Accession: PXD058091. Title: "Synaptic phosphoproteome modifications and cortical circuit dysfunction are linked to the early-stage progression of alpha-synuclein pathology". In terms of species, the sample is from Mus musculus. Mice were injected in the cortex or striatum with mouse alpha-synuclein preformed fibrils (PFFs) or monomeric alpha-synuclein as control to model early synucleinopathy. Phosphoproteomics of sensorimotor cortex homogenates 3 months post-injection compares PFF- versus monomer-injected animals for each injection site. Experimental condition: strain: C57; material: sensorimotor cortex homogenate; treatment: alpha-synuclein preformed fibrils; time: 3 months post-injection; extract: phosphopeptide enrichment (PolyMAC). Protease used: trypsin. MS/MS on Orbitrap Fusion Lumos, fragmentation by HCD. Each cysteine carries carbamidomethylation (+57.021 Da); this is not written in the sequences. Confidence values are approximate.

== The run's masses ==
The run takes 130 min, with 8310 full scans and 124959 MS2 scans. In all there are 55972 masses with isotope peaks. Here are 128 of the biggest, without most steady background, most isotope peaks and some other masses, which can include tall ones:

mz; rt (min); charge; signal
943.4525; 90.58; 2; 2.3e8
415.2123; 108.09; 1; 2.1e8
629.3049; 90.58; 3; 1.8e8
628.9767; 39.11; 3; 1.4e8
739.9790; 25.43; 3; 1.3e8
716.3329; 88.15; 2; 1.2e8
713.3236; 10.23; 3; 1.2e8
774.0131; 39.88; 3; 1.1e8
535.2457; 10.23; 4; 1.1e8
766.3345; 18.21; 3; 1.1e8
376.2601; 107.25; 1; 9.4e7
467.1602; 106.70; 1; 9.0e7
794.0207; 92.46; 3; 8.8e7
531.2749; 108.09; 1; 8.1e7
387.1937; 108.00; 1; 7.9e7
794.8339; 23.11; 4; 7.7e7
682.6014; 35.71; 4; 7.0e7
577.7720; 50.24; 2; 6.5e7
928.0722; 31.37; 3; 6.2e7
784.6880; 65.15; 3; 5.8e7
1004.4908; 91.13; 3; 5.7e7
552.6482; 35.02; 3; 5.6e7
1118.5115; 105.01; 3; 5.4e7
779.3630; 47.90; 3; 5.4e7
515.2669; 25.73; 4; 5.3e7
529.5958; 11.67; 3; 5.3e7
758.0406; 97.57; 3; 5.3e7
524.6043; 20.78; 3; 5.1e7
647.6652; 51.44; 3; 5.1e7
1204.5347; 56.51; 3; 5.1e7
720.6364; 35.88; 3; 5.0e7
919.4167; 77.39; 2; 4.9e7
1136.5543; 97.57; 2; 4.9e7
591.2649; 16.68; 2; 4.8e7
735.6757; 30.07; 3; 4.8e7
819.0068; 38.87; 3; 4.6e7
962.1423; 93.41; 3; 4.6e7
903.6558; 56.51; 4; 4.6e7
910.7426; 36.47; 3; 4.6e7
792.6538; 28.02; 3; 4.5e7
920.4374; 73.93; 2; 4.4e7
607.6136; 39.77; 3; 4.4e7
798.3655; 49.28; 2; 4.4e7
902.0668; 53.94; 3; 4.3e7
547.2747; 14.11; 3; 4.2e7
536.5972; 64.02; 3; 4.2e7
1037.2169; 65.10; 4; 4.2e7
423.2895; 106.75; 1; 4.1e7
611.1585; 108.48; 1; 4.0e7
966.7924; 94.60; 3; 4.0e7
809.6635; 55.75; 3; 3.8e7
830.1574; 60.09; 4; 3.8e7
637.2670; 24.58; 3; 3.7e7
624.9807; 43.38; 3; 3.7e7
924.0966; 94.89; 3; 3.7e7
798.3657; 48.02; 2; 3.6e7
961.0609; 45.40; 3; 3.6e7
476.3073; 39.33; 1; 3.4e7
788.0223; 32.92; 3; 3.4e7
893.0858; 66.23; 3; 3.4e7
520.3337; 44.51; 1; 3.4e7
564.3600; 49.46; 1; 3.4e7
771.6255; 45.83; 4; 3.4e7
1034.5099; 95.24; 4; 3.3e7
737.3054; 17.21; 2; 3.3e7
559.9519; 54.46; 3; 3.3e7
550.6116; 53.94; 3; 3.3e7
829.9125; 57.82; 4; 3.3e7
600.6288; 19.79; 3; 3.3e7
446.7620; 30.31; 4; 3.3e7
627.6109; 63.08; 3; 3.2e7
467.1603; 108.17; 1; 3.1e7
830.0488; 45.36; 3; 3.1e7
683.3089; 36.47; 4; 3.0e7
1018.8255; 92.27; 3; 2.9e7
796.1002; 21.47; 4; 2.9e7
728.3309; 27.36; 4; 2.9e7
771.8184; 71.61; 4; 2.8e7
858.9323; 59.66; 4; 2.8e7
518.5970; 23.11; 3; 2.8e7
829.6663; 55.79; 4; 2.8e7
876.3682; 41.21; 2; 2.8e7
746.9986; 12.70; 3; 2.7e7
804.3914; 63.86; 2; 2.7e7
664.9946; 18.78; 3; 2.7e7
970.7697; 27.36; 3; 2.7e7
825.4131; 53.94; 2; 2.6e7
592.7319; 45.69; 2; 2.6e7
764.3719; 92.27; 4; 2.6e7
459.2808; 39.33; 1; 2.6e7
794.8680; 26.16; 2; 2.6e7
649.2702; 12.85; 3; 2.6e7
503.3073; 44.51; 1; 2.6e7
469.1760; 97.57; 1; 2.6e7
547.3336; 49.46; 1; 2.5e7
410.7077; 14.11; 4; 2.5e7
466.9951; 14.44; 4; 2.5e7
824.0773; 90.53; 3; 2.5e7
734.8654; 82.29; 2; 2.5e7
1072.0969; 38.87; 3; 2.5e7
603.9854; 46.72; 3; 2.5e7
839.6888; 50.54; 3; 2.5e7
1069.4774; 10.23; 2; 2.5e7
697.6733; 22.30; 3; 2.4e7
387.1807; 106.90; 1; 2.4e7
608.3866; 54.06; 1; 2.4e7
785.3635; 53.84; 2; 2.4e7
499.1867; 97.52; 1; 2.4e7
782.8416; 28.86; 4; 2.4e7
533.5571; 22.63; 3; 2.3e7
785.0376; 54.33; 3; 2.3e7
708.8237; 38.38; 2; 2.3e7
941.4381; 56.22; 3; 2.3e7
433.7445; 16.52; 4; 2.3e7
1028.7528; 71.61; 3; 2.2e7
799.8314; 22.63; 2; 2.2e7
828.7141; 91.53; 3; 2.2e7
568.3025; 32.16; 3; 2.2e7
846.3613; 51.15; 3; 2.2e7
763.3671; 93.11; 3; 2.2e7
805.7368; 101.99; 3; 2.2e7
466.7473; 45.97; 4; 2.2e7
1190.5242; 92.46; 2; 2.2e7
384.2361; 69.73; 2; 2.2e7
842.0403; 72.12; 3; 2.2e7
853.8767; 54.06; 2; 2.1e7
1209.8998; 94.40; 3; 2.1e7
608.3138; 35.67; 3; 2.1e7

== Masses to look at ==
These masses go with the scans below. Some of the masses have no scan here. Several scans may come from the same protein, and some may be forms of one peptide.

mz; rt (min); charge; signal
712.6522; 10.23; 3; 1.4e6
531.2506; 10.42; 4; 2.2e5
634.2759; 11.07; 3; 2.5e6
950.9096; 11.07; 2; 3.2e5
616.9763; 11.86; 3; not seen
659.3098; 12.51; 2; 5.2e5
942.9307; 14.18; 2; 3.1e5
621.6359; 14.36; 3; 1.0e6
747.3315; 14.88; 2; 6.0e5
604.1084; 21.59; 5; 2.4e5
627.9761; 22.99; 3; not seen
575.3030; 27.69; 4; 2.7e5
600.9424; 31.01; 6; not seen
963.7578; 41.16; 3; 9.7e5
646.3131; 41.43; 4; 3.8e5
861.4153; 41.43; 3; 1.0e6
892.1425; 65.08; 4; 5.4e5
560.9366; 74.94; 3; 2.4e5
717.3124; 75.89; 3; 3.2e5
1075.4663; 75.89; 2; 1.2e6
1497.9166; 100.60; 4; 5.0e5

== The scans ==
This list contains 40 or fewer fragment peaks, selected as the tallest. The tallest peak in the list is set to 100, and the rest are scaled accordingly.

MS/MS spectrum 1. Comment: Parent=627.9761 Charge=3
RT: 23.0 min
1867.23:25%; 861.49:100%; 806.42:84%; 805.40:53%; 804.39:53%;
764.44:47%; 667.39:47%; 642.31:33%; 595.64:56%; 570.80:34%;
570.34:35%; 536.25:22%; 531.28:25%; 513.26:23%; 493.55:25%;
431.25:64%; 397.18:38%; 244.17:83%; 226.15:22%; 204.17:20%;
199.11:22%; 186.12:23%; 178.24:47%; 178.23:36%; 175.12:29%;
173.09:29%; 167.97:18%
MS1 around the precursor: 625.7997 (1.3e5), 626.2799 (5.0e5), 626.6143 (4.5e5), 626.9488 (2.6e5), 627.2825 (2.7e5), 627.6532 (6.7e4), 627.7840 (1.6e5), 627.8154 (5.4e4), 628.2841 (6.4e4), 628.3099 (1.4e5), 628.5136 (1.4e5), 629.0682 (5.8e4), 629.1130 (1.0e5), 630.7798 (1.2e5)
Plausible peptides:
- ATPTES[Phospho]PEKPPPPAVQR (moderate, 80%)
- ATPT[Phospho]ESPEKPPPPAVQR (very weak, 10%)
The site of the modification is ambiguous.
Marked peaks (best match): y8 861.49, y15-H3PO4^2+ 806.42, y8^2+ 431.25, y6 667.39, y7 764.44, y1 175.12, b2 173.09, internal KP 226.15, internal TP 199.11

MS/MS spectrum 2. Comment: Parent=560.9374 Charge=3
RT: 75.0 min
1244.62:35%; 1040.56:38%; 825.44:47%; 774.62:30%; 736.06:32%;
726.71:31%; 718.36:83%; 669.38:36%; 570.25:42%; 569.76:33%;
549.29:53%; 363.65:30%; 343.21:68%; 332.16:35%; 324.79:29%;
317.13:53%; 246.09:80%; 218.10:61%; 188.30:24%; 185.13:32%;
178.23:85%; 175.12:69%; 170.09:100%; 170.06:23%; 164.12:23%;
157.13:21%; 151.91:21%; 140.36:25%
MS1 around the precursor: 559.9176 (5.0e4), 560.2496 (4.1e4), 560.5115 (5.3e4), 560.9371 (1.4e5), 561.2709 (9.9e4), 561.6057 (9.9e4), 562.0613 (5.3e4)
Plausible peptides:
- NMALLSQLYHS[Phospho]PAR (very strong, 99%)
Marked peaks: y12^2+ 718.36, b2 246.09, y1 175.12, y3 343.21, a2 218.10, b3 317.13, y5-H3PO4 549.29, y7-H3PO4 825.44, y9^2+ isotope 570.25, y12-H3PO4^2+ 669.38, y9^2+ 569.76, internal AL 185.13, internal AL-CO 157.13

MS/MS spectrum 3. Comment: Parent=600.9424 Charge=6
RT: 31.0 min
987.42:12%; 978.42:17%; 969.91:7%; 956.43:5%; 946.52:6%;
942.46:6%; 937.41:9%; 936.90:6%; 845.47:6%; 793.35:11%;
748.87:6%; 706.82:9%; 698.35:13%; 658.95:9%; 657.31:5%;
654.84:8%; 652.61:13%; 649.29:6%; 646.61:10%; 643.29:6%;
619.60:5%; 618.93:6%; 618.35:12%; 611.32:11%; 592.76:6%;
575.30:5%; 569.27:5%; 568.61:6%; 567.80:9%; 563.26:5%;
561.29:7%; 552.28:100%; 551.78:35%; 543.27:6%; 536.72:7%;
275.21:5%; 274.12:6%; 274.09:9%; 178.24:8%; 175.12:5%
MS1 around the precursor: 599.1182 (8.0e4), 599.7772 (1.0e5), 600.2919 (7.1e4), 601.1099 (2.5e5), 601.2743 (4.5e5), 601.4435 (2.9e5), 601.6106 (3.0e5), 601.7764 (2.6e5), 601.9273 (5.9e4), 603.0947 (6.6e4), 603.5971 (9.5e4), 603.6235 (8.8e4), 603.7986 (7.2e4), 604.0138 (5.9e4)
Plausible peptides:
- EQHQHSDLDSNQTHSAGTMTSSSSTTNIDDLKK (strong, 90%)
Marked peaks: b18-H2O^2+ 978.42, y13^2+ 698.35, y5 618.35, b18^2+ 987.42, y11^2+ 611.32, b17^2+ isotope 937.41, y10^2+ 567.80, y12^2+ 654.84, b9-H2O^2+ 536.72, y15^3+ 543.27, y14^2+ 748.87, y7 845.47, b17^2+ 936.90, y8 946.52, y2 275.21

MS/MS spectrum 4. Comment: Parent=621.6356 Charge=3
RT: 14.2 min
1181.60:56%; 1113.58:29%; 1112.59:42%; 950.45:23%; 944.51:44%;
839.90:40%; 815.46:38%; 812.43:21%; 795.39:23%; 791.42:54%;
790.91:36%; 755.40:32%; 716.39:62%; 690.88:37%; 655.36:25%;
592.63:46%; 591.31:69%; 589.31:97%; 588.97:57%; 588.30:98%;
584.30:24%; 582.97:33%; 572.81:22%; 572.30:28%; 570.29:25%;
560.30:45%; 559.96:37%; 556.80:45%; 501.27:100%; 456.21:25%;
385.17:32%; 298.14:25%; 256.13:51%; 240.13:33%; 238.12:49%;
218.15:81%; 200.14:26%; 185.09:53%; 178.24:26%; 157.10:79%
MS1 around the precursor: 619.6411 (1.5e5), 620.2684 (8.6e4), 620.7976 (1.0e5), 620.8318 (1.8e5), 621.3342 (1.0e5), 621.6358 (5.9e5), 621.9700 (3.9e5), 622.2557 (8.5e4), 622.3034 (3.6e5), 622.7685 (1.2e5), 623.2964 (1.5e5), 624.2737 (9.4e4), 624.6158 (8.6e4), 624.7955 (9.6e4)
Plausible peptides:
- SPAEAKS[Phospho]PAEVKSPGEAK (very strong, 99%)
Marked peaks: y5 501.27, y6 588.30, b12-H3PO4^2+ 589.31, y2 218.15, a2 157.10, y12-H3PO4^2+ 591.31, y7 716.39, prec-H3PO4^3+ 588.97, y16-H3PO4^2+ isotope 791.42, b2 185.09, b3 256.13, b3-H2O 238.12, y17^3+ 592.63, y11^2+ 556.80, y9 944.51, y11 1112.59, y16^2+ 839.90, y8 815.46, y14-H3PO4^2+ 690.88, y16-H3PO4^2+ 790.91, y15-H3PO4^2+ 755.40, b4 385.17, y2-H2O 200.14, b5 456.21, y13-H3PO4^2+ 655.36, internal PAE 298.14, y6-H2O 570.29, b6 584.30, y15-H2O^2+ 795.39

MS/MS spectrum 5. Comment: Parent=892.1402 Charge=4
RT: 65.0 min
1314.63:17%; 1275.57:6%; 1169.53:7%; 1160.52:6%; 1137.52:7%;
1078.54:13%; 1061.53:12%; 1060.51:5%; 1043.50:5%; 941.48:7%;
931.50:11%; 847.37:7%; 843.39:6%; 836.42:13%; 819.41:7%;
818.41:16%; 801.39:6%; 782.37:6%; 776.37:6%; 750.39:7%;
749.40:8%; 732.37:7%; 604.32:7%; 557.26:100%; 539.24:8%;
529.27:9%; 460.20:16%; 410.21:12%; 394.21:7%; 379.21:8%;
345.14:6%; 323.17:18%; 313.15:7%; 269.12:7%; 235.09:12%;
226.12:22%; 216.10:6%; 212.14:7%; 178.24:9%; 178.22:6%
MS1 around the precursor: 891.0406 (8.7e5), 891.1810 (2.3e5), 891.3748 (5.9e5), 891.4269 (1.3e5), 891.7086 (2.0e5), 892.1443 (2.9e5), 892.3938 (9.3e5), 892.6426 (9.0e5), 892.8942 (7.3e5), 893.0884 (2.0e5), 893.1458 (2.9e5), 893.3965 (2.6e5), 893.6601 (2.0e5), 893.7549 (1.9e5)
Plausible peptides:
- QLHIEGASLELSDDDTESKTS[Phospho]DVNDTQPPQSE (very weak, 15%)
- QLHIEGASLELSDDDTES[Phospho]KTSDVNDTQPPQSE (very weak, 15%)
- QLHIEGASLELS[Phospho]DDDTESKTSDVNDTQPPQSE (very weak, 10%)
- QLHIEGASLELSDDDTESKTSDVNDT[Phospho]QPPQSE (very weak, 5%)
- none of these (weak, 55%)
The site of the modification is ambiguous.
Marked peaks (best match): y5 557.26, internal QP 226.12, internal QPP 323.17, b8-H2O 818.41, y4 460.20, b10 1078.54, b8 836.42, b10-NH3 1061.53, y2 235.09, b8-NH3^2+ 410.21, b9-H2O 931.50, b7 749.40, b3 379.21, y5-H2O 539.24, b7-NH3 732.37, b8-NH3 819.41, internal PQS 313.15, internal QS 216.10, y3-H2O 345.14

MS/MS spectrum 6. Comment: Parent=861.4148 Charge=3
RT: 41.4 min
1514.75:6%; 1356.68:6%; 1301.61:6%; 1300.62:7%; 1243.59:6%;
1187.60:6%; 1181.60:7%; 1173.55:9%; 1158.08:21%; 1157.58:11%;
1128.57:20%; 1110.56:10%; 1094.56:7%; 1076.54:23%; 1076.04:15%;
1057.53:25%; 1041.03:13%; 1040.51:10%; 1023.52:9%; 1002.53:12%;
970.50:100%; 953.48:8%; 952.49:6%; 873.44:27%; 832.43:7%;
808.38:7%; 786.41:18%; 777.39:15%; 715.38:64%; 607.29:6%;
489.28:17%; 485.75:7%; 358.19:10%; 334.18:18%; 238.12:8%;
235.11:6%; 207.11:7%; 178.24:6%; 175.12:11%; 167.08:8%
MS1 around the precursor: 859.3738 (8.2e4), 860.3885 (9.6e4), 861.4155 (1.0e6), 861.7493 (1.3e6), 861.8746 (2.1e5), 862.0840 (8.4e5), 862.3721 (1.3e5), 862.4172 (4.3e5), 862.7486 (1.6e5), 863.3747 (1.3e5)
Plausible peptides:
- GIYASERPKS[Phospho]LGDASPSAPESVGAR (very strong, 98%)
Marked peaks: y10 970.50, y7 715.38, y9 873.44, y11 1057.53, y22-H3PO4^2+ isotope 1076.54, y23-H3PO4^2+ isotope 1158.08, y12 1128.57, y8 786.41, b3 334.18, y5 489.28, y22-H3PO4^2+ 1076.04, b7 777.39, b9 1002.53, y23-H3PO4^2+ 1157.58, y1 175.12, y12-H2O 1110.56, y7^2+ 358.19, y11-NH3 1040.51, y10-NH3 953.48, internal YA-CO 207.11, y14 1300.62, y10^2+ 485.75, internal YA 235.11, y10-H2O 952.49, y13 1243.59

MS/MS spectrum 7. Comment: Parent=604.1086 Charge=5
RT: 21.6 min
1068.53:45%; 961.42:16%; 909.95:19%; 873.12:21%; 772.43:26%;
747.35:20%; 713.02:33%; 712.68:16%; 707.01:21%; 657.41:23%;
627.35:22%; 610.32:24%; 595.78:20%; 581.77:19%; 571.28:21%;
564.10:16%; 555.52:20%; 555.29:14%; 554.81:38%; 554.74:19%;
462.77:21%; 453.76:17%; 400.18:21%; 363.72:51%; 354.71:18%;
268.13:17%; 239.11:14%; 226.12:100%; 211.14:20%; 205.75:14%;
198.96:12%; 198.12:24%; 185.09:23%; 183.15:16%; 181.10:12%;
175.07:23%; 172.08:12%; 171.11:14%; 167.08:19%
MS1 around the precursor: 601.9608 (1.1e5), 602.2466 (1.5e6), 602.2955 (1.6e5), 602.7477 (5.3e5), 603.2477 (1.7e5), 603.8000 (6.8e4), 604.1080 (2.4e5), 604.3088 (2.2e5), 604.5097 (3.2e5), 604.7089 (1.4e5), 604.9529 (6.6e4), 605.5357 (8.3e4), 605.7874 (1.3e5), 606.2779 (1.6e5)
Plausible peptides:
- SSPQPLVATPSQHHHQQQQQQQQQIK (weak, 60%)
- none of these (weak, 40%)
Marked peaks: y17^2+ 1068.53, y17^3+ isotope 713.02, y6 772.43, b6 610.32, b2 175.07, y5-NH3 627.35, b4 400.18, y22^3+ 873.12, y17^3+ 712.68

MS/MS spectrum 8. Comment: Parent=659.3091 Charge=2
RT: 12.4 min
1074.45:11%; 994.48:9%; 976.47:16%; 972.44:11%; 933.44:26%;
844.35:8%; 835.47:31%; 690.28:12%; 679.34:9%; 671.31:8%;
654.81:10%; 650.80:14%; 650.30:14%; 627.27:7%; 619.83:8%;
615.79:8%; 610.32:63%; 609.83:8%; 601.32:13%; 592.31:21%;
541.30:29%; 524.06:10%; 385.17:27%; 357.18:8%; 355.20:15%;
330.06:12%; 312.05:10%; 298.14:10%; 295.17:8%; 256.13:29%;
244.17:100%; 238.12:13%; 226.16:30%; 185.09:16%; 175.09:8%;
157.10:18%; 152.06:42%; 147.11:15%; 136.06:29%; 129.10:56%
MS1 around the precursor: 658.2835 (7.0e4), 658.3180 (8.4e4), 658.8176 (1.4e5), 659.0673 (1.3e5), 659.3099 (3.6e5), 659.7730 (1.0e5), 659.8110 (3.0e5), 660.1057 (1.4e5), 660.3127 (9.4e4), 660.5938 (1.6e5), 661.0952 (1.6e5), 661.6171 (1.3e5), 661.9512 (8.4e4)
Plausible peptides:
- SPAEPKS[Phospho]PAEPK (very strong, 99%)
Marked peaks: y2 244.17, b6 610.32, y1-H2O 129.10, y8-H3PO4 835.47, y2-H2O 226.16, b3 256.13, y5 541.30, b4 385.17, y8 933.44, b6-H2O 592.31, a2 157.10, b10-H3PO4 976.47, b2 185.09, y1 147.11, y3-H2O 355.20, prec-H2O^2+ isotope 650.80, prec-H2O^2+ 650.30, b3-H2O 238.12, y6-H2O 690.28, b10 1074.45, internal PAE 298.14, b7-H3PO4 679.34, y11^2+ 615.79, a4 357.18

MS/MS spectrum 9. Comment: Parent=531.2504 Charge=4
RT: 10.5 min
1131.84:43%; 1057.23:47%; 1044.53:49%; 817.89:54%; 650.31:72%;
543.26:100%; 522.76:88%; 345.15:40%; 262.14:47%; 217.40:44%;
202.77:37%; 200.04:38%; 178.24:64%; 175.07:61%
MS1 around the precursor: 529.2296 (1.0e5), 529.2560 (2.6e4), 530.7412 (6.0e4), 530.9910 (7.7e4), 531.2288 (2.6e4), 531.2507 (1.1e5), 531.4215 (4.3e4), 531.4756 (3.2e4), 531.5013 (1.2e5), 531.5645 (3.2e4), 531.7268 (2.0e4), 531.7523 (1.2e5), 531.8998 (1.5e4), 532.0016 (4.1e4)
Plausible peptides:
- SSSTDQKESQPPEKTTEDK (weak, 60%)
- none of these (weak, 40%)
Marked peaks: y9^2+ 522.76, b2 175.07, y9 1044.53, y2 262.14, b4-H2O 345.15

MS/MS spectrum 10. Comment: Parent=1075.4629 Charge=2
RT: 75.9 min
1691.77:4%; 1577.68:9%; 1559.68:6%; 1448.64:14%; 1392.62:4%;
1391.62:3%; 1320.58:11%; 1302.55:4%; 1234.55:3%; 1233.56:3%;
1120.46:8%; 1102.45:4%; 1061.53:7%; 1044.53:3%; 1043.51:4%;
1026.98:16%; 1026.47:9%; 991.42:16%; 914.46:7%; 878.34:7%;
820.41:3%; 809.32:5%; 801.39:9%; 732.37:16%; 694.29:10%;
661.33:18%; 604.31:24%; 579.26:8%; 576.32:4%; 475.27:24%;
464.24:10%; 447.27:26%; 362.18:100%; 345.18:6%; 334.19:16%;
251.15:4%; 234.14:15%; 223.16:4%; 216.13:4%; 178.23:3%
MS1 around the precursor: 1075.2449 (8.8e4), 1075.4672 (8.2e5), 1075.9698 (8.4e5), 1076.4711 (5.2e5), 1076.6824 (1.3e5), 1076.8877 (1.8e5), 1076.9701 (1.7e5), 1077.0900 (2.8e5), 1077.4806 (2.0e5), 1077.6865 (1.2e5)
Plausible peptides:
- [Gln->pyro-Glu]-QLHIEGASLELS[Phospho]DDDTESK (very strong, 99%)
Marked peaks: b3 362.18, a4 447.27, b4 475.27, b5 604.31, b6 661.33, y9-H3PO4 991.42, a3 334.19, b7 732.37, prec-H3PO4^2+ isotope 1026.98, y2 234.14, y14-H3PO4 1448.64, y12-H3PO4 1320.58, y6 694.29, y4 464.24, prec-H3PO4^2+ 1026.47, b8-H2O 801.39, y15-H3PO4 1577.68, y10-H3PO4 1120.46, y5 579.26, b10 1061.53, y8-H3PO4 878.34, y3-H2O 345.18, y7 809.32, y2-H2O 216.13, a5 576.32, y13-H3PO4 isotope 1392.62, internal LH-CO 223.16, internal LH 251.15, y11-H3PO4 isotope 1234.55, y11-H3PO4 1233.56, y13-H3PO4 1391.62

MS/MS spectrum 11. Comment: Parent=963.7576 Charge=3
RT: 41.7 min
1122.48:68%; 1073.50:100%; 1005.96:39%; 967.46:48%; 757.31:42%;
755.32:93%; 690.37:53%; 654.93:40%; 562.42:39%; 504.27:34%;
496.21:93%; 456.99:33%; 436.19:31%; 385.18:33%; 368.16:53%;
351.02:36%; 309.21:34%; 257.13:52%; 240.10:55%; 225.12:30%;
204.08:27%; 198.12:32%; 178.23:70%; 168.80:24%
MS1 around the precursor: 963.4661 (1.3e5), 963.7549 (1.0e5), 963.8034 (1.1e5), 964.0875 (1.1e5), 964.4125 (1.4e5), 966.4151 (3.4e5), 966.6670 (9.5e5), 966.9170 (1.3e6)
Plausible peptides: unknown

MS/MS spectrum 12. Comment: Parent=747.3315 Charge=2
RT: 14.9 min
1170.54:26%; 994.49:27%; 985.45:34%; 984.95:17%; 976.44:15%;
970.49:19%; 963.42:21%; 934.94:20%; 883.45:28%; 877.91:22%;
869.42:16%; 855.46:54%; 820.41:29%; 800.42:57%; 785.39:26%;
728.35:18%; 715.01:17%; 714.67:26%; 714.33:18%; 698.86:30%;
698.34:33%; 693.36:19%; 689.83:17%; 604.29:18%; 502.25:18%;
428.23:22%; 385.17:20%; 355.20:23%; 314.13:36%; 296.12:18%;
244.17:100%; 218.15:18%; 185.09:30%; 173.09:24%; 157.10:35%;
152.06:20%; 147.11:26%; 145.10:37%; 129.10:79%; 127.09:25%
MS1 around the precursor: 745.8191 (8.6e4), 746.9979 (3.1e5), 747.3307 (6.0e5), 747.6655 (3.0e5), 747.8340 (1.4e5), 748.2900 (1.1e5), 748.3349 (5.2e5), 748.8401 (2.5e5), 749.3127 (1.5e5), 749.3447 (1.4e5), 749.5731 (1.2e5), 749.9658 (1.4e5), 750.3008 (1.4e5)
Plausible peptides:
- SPEAQT[Phospho]PVQEEAK (very strong, 99%)
Marked peaks: y1-H2O 129.10, y7 800.42, b3 314.13, a2 157.10, prec-H3PO4^2+ 698.34, b2 185.09, y8-H3PO4 883.45, y1 147.11, y8-H2O 963.42, b4 385.17, y2 218.15, b3-H2O 296.12, y5 604.29

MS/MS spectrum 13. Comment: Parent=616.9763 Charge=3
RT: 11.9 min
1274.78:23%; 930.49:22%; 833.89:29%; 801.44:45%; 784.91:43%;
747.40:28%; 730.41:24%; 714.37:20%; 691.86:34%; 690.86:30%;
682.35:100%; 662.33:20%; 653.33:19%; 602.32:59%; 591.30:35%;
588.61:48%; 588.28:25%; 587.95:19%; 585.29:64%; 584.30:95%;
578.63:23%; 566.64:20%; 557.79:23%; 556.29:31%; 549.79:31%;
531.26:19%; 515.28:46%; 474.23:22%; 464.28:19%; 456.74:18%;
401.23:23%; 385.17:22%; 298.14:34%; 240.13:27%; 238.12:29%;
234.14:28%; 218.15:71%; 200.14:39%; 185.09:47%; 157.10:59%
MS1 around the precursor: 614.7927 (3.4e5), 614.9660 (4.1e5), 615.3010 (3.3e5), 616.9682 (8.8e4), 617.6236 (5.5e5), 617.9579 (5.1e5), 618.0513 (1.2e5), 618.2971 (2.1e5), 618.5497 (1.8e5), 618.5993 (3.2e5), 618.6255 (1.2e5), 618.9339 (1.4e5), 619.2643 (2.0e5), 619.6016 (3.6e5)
Plausible peptides:
- SPAEAKSPAEAKS[Phospho]PATVK (weak, 40%)
- SPAEAKS[Phospho]PAEAKSPATVK (very weak, 15%)
- SPAEAKSPAEAKSPAT[Phospho]VK (very weak, 5%)
- none of these (weak, 40%)
The site of the modification is ambiguous.
Marked peaks (best match): b6 584.30, a2 157.10, b2 185.09, b3-H2O 238.12, b4 385.17, b7-H2O 653.33

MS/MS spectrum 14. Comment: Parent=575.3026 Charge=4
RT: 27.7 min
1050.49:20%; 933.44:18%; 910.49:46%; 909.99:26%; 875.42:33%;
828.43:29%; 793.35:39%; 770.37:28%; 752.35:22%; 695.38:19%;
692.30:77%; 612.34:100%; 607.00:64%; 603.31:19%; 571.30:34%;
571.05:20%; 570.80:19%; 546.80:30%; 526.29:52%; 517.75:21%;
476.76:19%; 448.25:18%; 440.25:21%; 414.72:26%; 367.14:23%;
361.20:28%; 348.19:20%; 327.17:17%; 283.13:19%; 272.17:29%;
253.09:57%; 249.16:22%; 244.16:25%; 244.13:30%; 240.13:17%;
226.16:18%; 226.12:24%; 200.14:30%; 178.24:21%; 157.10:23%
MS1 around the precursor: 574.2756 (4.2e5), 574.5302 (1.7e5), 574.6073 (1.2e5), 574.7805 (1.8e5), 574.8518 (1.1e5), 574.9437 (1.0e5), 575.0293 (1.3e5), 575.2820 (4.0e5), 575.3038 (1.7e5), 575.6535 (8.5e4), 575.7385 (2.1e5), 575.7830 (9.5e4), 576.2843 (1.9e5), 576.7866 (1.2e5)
Plausible peptides:
- DHNIPQESPKPVKPQGELER (strong, 90%)
Marked peaks: y16^3+ 607.00, b2 253.09, y16^2+ isotope 910.49, prec-NH3^4+ isotope 571.30, y7 828.43, y7^2+ 414.72, y16^2+ 909.99, b3 367.14, prec-NH3^4+ 571.05, prec-H2O^4+ 570.80, y5 603.31

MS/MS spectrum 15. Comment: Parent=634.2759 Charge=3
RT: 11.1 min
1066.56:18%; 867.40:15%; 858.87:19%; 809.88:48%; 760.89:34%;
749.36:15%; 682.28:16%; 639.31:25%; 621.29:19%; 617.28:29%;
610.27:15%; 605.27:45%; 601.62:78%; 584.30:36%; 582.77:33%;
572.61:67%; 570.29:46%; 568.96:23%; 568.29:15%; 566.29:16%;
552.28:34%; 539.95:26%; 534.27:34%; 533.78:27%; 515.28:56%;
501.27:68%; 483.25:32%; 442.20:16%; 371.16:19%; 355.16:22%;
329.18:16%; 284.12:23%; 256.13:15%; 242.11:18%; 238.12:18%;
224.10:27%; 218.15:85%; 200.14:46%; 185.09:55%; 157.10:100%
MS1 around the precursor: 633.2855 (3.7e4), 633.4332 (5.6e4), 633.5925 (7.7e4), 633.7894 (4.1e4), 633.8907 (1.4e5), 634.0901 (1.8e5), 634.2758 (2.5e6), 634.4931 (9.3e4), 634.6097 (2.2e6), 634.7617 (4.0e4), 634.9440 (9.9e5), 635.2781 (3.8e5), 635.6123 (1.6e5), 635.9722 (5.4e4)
Plausible peptides:
- SPGEAKS[Phospho]PGEAKS[Phospho]PAEAK (very strong, 99%)
Marked peaks: a2 157.10, y2 218.15, prec-H3PO4^3+ 601.62, y5 515.28, b2 185.09, y16-H3PO4^2+ 809.88, b6 570.29, y2-H2O 200.14, y17^3+ 605.27, y6-H3PO4 584.30, b6-H2O 552.28, y11^2+ 582.77, internal PGEAK 483.25, y12-H3PO4^2+ 617.28, y11-H3PO4^2+ 533.78, b3-H2O 224.10, b7-H3PO4 639.31, internal PGE 284.12, internal PGEA 355.16, y16^2+ 858.87, b4 371.16, y11-H3PO4 1066.56, b3 242.11, b5 442.20, y6 682.28, y3-H2O 329.18, b12^2+ 610.27

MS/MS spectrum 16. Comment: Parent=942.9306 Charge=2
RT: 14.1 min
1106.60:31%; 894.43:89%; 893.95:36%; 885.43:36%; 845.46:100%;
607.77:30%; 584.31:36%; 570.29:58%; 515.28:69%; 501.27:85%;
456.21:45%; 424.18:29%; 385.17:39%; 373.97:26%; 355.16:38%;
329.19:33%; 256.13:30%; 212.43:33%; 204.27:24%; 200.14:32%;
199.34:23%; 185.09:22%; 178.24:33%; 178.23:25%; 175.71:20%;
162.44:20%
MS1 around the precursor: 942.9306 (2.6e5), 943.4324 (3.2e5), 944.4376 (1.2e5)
Plausible peptides:
- SPAEAKS[Phospho]PAAVKS[Phospho]PGEAK (strong, 90%)
Marked peaks: y5 501.27, y6-H3PO4 570.29, b5 456.21, b4 385.17, internal PGEA 355.16, prec-H3PO4^2+ 893.95, b6 584.31, y3-H2O 329.19, y2-H2O 200.14, b3 256.13, b2 185.09

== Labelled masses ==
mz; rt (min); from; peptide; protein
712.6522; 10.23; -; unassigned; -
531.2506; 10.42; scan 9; SSSTDQKESQPPEKTTEDK (uncertain); Nefh, if the peptide is right
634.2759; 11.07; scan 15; SPGEAKS[Phospho]PGEAKS[Phospho]PAEAK; Nefh
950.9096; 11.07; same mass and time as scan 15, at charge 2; SPGEAKS[Phospho]PGEAKS[Phospho]PAEAK; Nefh
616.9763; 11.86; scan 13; SPAEAKSPAEAKS[Phospho]PATVK (only a guess); Nefh, if the peptide is right
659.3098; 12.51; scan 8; SPAEPKS[Phospho]PAEPK; Nefh
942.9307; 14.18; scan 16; SPAEAKS[Phospho]PAAVKS[Phospho]PGEAK; Nefh
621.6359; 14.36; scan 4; SPAEAKS[Phospho]PAEVKSPGEAK; Nefh
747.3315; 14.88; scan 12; SPEAQT[Phospho]PVQEEAK; Nefh
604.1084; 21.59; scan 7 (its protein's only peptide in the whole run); SSPQPLVATPSQHHHQQQQQQQQQIK (uncertain); Cxxc1, if the peptide is right (rests on one peptide)
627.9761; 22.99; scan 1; ATPTES[Phospho]PEKPPPPAVQR (site uncertain); Uncharacterized protein C1orf198 homolog (Q8C3W1)
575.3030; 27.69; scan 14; DHNIPQESPKPVKPQGELER; Myh10
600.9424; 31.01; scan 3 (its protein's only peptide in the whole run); EQHQHSDLDSNQTHSAGTMTSSSSTTNIDDLKK; Ckap5 (rests on one peptide)
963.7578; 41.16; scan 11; unassigned; -
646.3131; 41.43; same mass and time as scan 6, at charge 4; GIYASERPKS[Phospho]LGDASPSAPESVGAR; Dact3
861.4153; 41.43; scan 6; GIYASERPKS[Phospho]LGDASPSAPESVGAR; Dact3
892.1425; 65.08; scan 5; QLHIEGASLELSDDDTESKTS[Phospho]DVNDTQPPQSE (only a guess); Myh10, if the peptide is right
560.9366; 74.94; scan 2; NMALLSQLYHS[Phospho]PAR; Elavl1
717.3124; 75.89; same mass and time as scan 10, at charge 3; [Gln->pyro-Glu]-QLHIEGASLELS[Phospho]DDDTESK; Myh10
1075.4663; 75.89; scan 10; [Gln->pyro-Glu]-QLHIEGASLELS[Phospho]DDDTESK; Myh10
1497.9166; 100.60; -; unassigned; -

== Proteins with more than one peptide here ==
- Scans 4, 8, 12, 15 and 16: 5 peptides of Neurofilament heavy polypeptide (Nefh, P19246). These scans cover residues 523-540, 559-570, 667-684, 727-744 and 834-846 of its 1090 residues. Scans 9 and 13 may belong here too.
- Scans 10 and 14: 2 peptides of Myosin-10 (Myh10, Q5SV64). These scans cover residues 207-226 and 1976-1994 of its 2007 residues. Scan 5 may belong here too.